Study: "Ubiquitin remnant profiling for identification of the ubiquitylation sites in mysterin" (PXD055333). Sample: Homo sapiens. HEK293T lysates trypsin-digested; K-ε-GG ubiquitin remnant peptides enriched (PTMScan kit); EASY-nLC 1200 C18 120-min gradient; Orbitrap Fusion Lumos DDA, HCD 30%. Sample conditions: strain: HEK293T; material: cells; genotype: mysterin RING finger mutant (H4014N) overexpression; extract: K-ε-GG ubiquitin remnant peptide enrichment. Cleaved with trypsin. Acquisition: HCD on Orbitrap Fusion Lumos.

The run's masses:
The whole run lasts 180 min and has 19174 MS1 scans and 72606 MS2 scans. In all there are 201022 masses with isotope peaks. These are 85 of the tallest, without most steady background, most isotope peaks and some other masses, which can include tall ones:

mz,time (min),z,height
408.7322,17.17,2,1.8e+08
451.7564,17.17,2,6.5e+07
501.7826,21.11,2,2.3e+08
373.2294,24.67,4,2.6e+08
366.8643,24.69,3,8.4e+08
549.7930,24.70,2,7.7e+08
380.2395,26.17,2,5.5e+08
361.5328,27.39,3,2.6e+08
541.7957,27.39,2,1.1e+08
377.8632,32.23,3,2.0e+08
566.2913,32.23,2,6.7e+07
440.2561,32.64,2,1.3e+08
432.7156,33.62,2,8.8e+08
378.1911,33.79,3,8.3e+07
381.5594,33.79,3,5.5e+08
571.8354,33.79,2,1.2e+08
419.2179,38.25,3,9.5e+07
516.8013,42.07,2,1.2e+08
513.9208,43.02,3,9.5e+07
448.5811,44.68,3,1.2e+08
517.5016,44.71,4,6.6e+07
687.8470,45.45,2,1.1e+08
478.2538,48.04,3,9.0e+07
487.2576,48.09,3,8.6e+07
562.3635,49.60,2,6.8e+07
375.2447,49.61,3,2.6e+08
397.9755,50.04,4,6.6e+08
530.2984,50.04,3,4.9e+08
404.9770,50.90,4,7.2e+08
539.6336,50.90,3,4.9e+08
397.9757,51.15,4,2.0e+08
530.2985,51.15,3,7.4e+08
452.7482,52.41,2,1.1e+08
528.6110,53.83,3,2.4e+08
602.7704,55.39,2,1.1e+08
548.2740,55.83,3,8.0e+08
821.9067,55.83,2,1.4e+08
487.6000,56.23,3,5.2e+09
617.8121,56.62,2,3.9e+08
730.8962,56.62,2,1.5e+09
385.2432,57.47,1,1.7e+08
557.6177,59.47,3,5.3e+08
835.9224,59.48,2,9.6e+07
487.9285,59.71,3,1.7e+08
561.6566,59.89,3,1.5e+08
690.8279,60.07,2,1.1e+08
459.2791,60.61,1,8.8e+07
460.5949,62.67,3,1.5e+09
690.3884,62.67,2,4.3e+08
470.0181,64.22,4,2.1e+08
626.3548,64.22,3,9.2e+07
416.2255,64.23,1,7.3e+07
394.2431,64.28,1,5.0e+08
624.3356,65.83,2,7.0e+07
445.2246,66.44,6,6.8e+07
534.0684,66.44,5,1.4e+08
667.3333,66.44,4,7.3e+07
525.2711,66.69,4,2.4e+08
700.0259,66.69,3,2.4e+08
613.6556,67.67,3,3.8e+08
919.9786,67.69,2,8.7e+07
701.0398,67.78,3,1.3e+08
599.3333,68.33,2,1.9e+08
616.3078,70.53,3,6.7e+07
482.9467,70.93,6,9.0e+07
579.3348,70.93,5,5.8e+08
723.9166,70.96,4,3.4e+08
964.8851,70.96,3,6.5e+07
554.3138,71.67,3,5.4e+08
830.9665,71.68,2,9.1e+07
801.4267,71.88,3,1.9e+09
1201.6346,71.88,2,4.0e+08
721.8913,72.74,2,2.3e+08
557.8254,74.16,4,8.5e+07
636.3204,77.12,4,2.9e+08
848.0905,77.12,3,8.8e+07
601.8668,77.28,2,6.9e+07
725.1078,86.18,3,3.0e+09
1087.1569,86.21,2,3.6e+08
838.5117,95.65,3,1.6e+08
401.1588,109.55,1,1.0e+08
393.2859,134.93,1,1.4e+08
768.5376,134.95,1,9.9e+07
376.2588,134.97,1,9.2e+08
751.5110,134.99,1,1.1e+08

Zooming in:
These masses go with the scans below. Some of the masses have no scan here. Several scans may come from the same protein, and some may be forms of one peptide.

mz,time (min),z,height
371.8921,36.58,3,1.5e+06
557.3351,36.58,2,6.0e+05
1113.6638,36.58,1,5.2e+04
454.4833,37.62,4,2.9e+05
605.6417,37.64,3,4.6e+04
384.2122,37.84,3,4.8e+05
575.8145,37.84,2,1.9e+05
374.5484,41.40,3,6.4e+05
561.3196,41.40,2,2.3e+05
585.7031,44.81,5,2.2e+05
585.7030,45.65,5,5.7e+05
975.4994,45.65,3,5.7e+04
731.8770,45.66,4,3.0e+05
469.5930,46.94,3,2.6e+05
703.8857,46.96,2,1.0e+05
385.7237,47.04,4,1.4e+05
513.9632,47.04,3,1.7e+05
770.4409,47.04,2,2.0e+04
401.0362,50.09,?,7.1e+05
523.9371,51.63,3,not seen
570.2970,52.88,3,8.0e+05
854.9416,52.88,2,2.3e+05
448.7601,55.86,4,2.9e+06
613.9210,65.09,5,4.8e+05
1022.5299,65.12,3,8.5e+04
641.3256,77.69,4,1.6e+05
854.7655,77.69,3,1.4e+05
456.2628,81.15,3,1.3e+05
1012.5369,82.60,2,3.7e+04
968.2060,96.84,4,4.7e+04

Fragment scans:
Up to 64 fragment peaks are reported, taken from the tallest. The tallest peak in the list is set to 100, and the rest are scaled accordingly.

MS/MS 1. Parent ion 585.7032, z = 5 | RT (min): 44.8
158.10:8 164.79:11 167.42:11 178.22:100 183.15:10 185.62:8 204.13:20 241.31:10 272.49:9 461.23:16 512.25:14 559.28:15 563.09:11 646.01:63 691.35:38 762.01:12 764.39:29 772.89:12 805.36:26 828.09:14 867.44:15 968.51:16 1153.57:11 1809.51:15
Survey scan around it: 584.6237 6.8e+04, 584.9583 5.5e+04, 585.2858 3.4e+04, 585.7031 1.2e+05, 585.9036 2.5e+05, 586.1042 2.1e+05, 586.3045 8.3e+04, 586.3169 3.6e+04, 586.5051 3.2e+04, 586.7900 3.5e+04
Best match: KSDLDTSK(gg)PLSEKPITHKVEEEDGK
Probability: 45%
Runners-up: K(gg)SDLDTSKPLSEKPITHKVEEEDGK (prob. 10%); other (prob. 45%)
Same sequence; the site is what is uncertain.
From: Solute carrier family 12 member 2 (SLC12A2, P55011), if the peptide is right
Peaks accounted for (best match): y2 (204.13) | y7 (805.36) | y12++ (691.35) | y12+++ (461.23) | y17++ (968.51) | y17+++ (646.01) | b5 (559.28) | y10-H2O (1153.57)

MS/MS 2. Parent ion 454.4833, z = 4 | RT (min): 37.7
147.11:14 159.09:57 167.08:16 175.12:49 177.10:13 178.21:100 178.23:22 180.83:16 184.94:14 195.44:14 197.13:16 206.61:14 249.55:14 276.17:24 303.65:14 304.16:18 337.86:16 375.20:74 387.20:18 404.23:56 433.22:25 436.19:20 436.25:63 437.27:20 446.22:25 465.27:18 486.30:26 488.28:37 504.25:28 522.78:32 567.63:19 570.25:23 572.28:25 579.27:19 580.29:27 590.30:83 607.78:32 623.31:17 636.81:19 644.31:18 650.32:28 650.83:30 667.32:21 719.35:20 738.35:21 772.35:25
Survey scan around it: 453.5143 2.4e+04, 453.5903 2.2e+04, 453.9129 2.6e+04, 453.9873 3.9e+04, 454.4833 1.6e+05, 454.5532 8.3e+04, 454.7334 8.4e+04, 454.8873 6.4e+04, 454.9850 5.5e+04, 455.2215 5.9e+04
Best match: RK(gg)QEDDRDGLLAER
Probability: 99%
From: Transmembrane protein 106C (TMEM106C, Q9BVX2)
Peaks accounted for: y1 (175.12) | y2 (304.16) | y3 (375.20) | y4 (488.28) | y8++ (465.27) | y9++ (522.78) | y10++ (580.29) | y10+++ (387.20) | b8++ (579.27) | b9++ (607.78) | b8-H2O++ (570.25)

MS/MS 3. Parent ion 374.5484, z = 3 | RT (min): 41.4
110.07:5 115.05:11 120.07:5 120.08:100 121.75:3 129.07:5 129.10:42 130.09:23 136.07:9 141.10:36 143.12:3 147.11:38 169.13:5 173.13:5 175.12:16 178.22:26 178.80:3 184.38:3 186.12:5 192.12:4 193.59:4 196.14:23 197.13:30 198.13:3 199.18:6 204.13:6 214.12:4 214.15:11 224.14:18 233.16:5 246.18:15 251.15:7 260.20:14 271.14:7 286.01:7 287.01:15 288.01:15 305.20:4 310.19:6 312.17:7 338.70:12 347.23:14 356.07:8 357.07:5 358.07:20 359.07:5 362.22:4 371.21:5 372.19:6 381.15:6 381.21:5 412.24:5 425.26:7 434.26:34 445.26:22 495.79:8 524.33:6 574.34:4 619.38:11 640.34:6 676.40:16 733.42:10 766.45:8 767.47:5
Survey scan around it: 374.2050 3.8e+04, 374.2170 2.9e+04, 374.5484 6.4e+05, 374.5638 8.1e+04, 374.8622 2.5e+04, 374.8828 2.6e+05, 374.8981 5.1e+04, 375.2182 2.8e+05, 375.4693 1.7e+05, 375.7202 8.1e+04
Best match: QLFGK(gg)STVK
Probability: 99%
From: Dual specificity protein phosphatase 14 (DUSP14, O95147)
Peaks accounted for: y1 (147.11) | y2 (246.18) | y3 (347.23) | y4 (434.26) | y5 (676.40) | y5++ (338.70) | y6 (733.42) | y1-H2O (129.10) | y1-NH3 (130.09) | b2-H2O (224.14) | b3-H2O (371.21) | b3-NH3 (372.19) | a2 (214.15) | immonium F (120.08)

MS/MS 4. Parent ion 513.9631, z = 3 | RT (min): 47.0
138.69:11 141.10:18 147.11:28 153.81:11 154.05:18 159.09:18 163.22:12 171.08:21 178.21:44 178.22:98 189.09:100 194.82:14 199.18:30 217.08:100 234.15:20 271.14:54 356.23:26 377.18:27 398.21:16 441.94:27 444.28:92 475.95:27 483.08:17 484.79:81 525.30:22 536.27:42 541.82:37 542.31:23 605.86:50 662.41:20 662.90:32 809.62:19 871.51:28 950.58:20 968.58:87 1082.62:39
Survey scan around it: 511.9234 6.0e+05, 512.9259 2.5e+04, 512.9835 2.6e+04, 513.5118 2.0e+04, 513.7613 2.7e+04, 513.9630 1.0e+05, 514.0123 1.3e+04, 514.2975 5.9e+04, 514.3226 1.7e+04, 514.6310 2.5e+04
Best match: SELK(gg)PGELKPLSK
Probability: 98%
From: Protein sprouty homolog 2 (SPRY2, O43597)
Peaks accounted for: y1 (147.11) | y2 (234.15) | y4 (444.28) | y9 (968.58) | y9++ (484.79) | y10++ (605.86) | y11++ (662.41) | y11+++ (441.94) | b2 (217.08) | a2 (189.09) | int(LK(gg)) (356.23) | int(PGELK) (525.30)

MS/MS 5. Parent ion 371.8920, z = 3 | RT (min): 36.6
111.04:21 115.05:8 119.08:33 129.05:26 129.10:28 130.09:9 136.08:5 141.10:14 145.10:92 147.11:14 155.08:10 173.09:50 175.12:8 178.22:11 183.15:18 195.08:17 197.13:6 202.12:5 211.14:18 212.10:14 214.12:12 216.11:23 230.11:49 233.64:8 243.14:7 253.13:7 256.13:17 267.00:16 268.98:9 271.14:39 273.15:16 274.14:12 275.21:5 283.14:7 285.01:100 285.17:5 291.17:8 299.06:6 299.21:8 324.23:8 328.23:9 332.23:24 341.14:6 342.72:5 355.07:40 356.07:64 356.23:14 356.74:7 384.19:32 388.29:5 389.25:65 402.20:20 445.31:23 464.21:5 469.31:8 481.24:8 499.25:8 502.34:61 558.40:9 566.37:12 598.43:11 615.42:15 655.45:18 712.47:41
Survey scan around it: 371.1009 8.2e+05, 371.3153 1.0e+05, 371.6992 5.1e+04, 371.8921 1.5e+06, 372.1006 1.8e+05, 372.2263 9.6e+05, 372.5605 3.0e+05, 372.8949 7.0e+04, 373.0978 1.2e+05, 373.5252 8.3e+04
Best match: TATQPLLK(gg)K
Probability: 99%
From: Solute carrier family 12 member 2 (SLC12A2, P55011)
Peaks accounted for: y1 (147.11) | y2 (389.25) | y3 (502.34) | y4 (615.42) | y5 (712.47) | y5++ (356.74) | b2 (173.09) | b3 (274.14) | b4 (402.20) | b5 (499.25) | y1-H2O (129.10) | y1-NH3 (130.09) | b2-H2O (155.08) | b3-H2O (256.13) | b4-H2O (384.19) | b5-H2O (481.24) | a2 (145.10) | int(PLL) (324.23) | int(LLK(gg)) (469.31) | int(PLLK(gg)) (566.37)

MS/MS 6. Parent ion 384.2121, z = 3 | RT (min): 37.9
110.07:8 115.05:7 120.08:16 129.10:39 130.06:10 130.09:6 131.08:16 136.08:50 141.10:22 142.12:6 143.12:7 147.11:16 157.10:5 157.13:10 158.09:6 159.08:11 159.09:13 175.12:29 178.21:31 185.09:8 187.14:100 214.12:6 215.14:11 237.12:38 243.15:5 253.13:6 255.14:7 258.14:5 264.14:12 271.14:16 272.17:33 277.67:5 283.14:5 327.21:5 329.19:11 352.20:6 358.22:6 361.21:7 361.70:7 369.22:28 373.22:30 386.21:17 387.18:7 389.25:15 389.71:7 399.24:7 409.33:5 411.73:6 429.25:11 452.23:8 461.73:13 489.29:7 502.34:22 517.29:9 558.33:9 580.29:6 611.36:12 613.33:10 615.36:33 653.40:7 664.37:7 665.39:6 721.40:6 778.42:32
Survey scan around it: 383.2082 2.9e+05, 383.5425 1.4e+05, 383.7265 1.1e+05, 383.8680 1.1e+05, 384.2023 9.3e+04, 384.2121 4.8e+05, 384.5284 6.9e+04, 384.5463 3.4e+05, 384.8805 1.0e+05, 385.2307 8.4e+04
Best match: TISAYK(gg)TPR
Probability: 99%
From: GTPase-activating protein and VPS9 domain-containing protein 1 (GAPVD1, Q14C86)
Peaks accounted for: y1 (175.12) | y2 (272.17) | y3 (373.22) | y4 (615.36) | b2 (215.14) | b6 (778.42) | b6++ (389.71) | y1-NH3 (158.09) | y2-NH3 (255.14) | a2 (187.14) | immonium Y (136.08)

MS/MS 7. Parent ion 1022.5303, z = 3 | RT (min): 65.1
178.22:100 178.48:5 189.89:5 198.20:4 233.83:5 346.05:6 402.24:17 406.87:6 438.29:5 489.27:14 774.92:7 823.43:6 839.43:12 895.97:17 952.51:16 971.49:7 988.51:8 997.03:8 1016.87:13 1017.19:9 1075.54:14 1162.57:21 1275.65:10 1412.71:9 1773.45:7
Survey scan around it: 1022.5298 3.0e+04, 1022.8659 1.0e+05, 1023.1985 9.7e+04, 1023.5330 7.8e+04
Best match: LKEGLDISHLQGQEELLSSQEK(gg)SPGTK
Probability: 90%
From: Solute carrier family 12 member 2 (SLC12A2, P55011)
Peaks accounted for: y4 (402.24) | y5 (489.27) | y8 (988.51) | y9 (1075.54) | y10 (1162.57) | y11 (1275.65) | y25++ (1412.71) | b15++ (839.43) | b16++ (895.97) | b17++ (952.51) | y8-NH3 (971.49)

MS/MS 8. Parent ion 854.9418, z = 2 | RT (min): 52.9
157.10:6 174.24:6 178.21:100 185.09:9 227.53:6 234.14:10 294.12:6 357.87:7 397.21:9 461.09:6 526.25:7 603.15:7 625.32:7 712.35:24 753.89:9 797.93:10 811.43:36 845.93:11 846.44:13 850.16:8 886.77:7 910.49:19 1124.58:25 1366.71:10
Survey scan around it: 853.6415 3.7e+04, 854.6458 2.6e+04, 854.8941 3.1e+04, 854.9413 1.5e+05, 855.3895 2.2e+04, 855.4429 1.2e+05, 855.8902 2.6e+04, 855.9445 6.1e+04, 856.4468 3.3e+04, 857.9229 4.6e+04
Best match: SPGTK(gg)DVVVSVEYSK
Probability: 99%
From: Solute carrier family 12 member 2 (SLC12A2, P55011)
Peaks accounted for: y2 (234.14) | y3 (397.21) | y4 (526.25) | y5 (625.32) | y6 (712.35) | y7 (811.43) | y8 (910.49) | y10 (1124.58) | y11 (1366.71) | b2 (185.09) | y13-H2O++ (753.89) | a2 (157.10) | precursor-H2O++ (845.93) | precursor-NH3++ (846.44)

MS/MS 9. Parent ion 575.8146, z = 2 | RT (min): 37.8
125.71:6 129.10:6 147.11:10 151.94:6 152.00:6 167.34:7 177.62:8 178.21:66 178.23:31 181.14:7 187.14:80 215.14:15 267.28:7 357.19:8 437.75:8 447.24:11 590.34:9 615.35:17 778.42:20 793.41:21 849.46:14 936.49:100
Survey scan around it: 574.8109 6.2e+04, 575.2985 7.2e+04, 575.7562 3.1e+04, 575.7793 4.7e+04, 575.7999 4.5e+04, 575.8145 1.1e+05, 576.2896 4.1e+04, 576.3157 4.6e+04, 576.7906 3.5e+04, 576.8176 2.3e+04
Same neutral mass as scan 6, in a different charge state and at about the same time. Recurring here: that scan's b2, b6 and y4.
Best match: TISAYK(gg)TPR
Probability: 99%
From: GTPase-activating protein and VPS9 domain-containing protein 1 (GAPVD1, Q14C86)
Peaks accounted for: y4 (615.35) | y6 (849.46) | y7 (936.49) | b2 (215.14) | b6 (778.42) | a2 (187.14)

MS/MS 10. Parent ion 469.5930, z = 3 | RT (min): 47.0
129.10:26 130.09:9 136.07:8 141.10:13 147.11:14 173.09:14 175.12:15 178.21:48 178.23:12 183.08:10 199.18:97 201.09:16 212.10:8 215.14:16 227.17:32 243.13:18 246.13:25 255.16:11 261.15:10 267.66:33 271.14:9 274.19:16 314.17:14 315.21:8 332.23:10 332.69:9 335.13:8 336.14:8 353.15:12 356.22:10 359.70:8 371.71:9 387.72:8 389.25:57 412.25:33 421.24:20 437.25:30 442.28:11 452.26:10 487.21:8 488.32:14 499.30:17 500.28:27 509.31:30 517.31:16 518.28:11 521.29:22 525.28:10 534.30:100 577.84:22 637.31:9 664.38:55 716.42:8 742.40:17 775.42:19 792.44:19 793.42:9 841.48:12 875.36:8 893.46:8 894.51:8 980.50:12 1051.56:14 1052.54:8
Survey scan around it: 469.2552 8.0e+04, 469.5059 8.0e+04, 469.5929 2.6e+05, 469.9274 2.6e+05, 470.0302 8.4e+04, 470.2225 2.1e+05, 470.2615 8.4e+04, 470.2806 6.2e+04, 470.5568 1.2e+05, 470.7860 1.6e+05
Best match: LLEASTQFQK(gg)K
Probability: 99%
From: Solute carrier family 12 member 2 (SLC12A2, P55011)
Peaks accounted for: y1 (147.11) | y2 (389.25) | y3 (517.31) | y4 (664.38) | y4++ (332.69) | y5 (792.44) | y7 (980.50) | y8 (1051.56) | b2 (227.17) | b3 (356.22) | y1-H2O (129.10) | y1-NH3 (130.09) | y3-H2O (499.30) | y3-NH3 (500.28) | y5-NH3 (775.42) | a2 (199.18) | int(LEA) (314.17)

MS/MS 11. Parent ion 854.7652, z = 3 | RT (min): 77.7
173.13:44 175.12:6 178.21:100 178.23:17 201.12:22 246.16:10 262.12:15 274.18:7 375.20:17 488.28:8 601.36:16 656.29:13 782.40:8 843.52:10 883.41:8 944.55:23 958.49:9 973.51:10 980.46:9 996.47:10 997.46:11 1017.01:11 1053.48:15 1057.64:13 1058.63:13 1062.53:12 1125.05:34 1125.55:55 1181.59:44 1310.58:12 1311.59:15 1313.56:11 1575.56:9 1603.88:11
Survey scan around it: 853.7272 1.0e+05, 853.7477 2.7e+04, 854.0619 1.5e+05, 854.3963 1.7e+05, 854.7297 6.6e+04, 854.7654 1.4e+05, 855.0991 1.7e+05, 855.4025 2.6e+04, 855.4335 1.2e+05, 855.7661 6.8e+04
Best match: TVIGC(cam)SGFHGDC(cam)LTLTK(gg)IIEAR
Probability: 90%
From: Proteasome subunit beta type-1 (PSMB1, P20618)
Peaks accounted for: y1 (175.12) | y2 (246.16) | y3 (375.20) | y4 (488.28) | y5 (601.36) | y7 (944.55) | y8 (1057.64) | y19++ (1125.05) | y20++ (1181.59) | b2 (201.12) | a2 (173.13) | y19++ isotope (1125.55)

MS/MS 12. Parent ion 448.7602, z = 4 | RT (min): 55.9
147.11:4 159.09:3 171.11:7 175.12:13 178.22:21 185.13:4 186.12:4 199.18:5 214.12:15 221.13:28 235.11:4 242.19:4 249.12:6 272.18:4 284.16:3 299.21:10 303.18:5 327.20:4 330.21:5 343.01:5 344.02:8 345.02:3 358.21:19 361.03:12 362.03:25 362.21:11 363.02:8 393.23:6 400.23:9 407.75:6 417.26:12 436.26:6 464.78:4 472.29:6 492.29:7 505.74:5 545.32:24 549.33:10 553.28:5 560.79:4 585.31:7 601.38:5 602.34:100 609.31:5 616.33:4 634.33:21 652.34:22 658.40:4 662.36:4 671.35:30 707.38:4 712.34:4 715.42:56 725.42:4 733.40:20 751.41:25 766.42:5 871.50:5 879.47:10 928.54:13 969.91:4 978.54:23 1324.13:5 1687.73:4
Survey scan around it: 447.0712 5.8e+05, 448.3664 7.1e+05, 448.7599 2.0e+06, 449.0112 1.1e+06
Best match: VGVHTGTVLGGVLGQK(gg)R
Probability: 99%
From: Adenylate cyclase type 3 (ADCY3, O60266)
Peaks accounted for: y1 (175.12) | y2 (417.26) | y3 (545.32) | y4 (602.34) | y5 (715.42) | y5++ (358.21) | y6++ (407.75) | y7 (871.50) | y7++ (436.26) | y8 (928.54) | y8++ (464.78) | b4 (393.23) | b7 (652.34) | b8 (751.41) | b11 (978.54) | y2-NH3 (400.23) | y4-NH3 (585.31) | b7-H2O (634.33) | b8-H2O (733.40) | int(LG) (171.11) | int(GGV) (214.12) | int(VLGG) (327.20)

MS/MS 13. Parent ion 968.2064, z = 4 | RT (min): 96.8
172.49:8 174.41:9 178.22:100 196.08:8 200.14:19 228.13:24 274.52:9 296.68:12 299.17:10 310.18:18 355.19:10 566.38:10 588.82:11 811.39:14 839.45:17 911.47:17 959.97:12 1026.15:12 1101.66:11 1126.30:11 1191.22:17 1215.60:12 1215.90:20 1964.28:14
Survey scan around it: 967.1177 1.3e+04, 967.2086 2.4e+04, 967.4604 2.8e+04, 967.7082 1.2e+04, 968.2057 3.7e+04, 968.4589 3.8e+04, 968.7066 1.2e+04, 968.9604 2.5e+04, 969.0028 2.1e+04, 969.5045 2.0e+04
Best match: NLNISQHGSDM(ox)QVSFDHAPHNFGFRFFYLHYK
Probability: 60%
Runners-up: other (prob. 40%)
From: Interleukin-17 receptor D (IL17RD, Q8NFM7), if the peptide is right
Peaks accounted for: y2 (310.18) | y19++ (1215.60) | b2 (228.13) | y12-NH3++ (811.39) | a2 (200.14)

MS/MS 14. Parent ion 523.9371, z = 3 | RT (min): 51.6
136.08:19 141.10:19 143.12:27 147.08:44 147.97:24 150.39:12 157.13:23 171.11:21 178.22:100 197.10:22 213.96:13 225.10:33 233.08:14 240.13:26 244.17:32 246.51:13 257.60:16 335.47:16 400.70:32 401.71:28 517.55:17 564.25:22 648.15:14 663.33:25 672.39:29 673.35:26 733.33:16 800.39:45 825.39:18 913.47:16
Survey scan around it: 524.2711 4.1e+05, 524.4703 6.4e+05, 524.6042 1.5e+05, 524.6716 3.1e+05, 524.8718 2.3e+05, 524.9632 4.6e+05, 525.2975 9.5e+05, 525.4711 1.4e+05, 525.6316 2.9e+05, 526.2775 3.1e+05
Best match: SHAIFTIHVC(cam)QTR
Probability: 90%
From: Kinesin-like protein KIF21A (KIF21A, Q7Z4S6)
Peaks accounted for: y4 (564.25) | y5 (663.33) | y6 (800.39) | y6++ (400.70) | y7 (913.47) | y11++ (673.35) | b2 (225.10) | a2 (197.10)

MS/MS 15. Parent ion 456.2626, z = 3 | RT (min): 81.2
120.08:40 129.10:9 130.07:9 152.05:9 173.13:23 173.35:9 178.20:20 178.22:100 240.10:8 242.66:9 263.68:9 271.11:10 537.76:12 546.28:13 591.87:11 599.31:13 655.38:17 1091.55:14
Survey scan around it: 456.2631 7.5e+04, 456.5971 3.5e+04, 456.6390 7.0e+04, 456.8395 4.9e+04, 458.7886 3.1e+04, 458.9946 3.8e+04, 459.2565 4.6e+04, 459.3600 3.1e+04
Best match: GK(gg)GELLTFFLK
Probability: 60%
Runners-up: other (prob. 40%)
From: Adenylate cyclase type 3 (ADCY3, O60266), if the peptide is right
Peaks accounted for: y5 (655.38) | b5 (599.31) | y1-H2O (129.10) | immonium F (120.08)

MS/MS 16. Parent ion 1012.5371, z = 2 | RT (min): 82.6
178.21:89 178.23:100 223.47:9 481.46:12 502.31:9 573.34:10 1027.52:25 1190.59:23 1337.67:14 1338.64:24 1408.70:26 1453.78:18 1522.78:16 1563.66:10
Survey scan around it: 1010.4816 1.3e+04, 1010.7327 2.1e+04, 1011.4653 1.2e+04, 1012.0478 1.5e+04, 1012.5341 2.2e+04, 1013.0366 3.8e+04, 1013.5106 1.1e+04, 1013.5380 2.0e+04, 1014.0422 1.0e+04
Best match: IFK(gg)LAFYPNQDGDILR
Probability: 90%
From: GTPase-activating protein and VPS9 domain-containing protein 1 (GAPVD1, Q14C86)
Peaks accounted for: y5 (573.34) | y9 (1027.52) | y10 (1190.59) | y11 (1337.67) | y12 (1408.70)

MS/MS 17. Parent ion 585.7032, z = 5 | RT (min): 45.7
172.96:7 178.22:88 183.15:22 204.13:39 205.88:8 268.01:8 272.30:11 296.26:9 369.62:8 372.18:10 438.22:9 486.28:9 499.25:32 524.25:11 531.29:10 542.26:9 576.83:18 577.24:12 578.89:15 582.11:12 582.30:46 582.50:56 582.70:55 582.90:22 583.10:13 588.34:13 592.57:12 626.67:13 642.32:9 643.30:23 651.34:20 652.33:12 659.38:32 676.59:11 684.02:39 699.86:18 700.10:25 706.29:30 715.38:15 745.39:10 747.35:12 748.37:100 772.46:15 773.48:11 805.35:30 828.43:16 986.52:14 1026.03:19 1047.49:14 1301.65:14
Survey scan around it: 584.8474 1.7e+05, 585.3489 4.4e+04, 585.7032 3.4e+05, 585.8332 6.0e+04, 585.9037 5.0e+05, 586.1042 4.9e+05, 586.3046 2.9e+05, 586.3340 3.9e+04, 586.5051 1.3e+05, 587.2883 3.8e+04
Best match: KSDLDTSKPLSEKPITHK(gg)VEEEDGK
Probability: 90%
From: Solute carrier family 12 member 2 (SLC12A2, P55011)
Peaks accounted for: y2 (204.13) | y5 (577.24) | y6 (706.29) | y7 (805.35) | y8 (1047.49) | y8++ (524.25) | y10++ (643.30) | y11++ (699.86) | y12++ (748.37) | y12+++ (499.25) | y17+++ (684.02) | b7 (747.35) | b8++ (438.22) | b12 (1301.65) | b12++ (651.34) | b13++ (715.38) | b17+++ (626.67) | b12-H2O++ (642.32) | precursor-H2O^5 (582.11) | precursor-NH3^5 (582.30) | precursor-NH3^5 isotope (582.50) | precursor-NH3^5 2nd isotope (582.70) | precursor-NH3^5 3rd isotope (582.90)

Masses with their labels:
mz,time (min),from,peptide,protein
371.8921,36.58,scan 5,TATQPLLK(gg)K,SLC12A2
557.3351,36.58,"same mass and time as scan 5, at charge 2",TATQPLLK(gg)K,SLC12A2
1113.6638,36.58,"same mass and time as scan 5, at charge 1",TATQPLLK(gg)K,SLC12A2
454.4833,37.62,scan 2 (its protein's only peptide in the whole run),RK(gg)QEDDRDGLLAER,TMEM106C (rests on one peptide)
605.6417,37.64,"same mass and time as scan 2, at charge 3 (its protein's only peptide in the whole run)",RK(gg)QEDDRDGLLAER,TMEM106C (rests on one peptide)
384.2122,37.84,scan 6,TISAYK(gg)TPR,GAPVD1
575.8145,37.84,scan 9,TISAYK(gg)TPR,GAPVD1
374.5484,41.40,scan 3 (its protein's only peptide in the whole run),QLFGK(gg)STVK,DUSP14 (rests on one peptide)
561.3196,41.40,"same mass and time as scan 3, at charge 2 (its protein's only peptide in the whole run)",QLFGK(gg)STVK,DUSP14 (rests on one peptide)
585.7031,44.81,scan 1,KSDLDTSK(gg)PLSEKPITHKVEEEDGK (only a guess),"SLC12A2, if the peptide is right"
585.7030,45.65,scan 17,KSDLDTSKPLSEKPITHK(gg)VEEEDGK,SLC12A2
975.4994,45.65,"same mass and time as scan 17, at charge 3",KSDLDTSKPLSEKPITHK(gg)VEEEDGK,SLC12A2
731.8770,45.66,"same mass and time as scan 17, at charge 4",KSDLDTSKPLSEKPITHK(gg)VEEEDGK,SLC12A2
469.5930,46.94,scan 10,LLEASTQFQK(gg)K,SLC12A2
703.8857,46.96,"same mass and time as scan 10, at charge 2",LLEASTQFQK(gg)K,SLC12A2
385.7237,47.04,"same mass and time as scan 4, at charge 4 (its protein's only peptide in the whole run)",SELK(gg)PGELKPLSK,SPRY2 (rests on one peptide)
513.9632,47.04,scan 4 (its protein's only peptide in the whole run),SELK(gg)PGELKPLSK,SPRY2 (rests on one peptide)
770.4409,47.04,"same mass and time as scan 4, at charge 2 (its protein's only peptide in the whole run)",SELK(gg)PGELKPLSK,SPRY2 (rests on one peptide)
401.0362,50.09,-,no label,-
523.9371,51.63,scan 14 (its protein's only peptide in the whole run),SHAIFTIHVC(cam)QTR,KIF21A (rests on one peptide)
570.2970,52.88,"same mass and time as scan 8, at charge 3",SPGTK(gg)DVVVSVEYSK,SLC12A2
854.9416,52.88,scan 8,SPGTK(gg)DVVVSVEYSK,SLC12A2
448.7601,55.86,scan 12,VGVHTGTVLGGVLGQK(gg)R,ADCY3
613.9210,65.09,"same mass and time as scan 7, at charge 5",LKEGLDISHLQGQEELLSSQEK(gg)SPGTK,SLC12A2
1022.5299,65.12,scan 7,LKEGLDISHLQGQEELLSSQEK(gg)SPGTK,SLC12A2
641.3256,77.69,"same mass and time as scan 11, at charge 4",TVIGC(cam)SGFHGDC(cam)LTLTK(gg)IIEAR,PSMB1
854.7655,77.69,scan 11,TVIGC(cam)SGFHGDC(cam)LTLTK(gg)IIEAR,PSMB1
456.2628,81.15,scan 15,GK(gg)GELLTFFLK (uncertain),"ADCY3, if the peptide is right"
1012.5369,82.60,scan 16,IFK(gg)LAFYPNQDGDILR,GAPVD1
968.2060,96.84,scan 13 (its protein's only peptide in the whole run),NLNISQHGSDM(ox)QVSFDHAPHNFGFRFFYLHYK (uncertain),"IL17RD, if the peptide is right (rests on one peptide)"

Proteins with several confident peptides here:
- Scans 5, 7, 8, 10 and 17: 5 peptides of Solute carrier family 12 member 2 (SLC12A2, P55011). These scans cover residues 922-992 and 1008-1018 of its 1212 residues. Scan 1 may belong here too.
- Scans 6, 9 and 16: 2 peptides of GTPase-activating protein and VPS9 domain-containing protein 1 (GAPVD1, Q14C86). These scans cover residues 1325-1340 and 1383-1391 of its 1478 residues.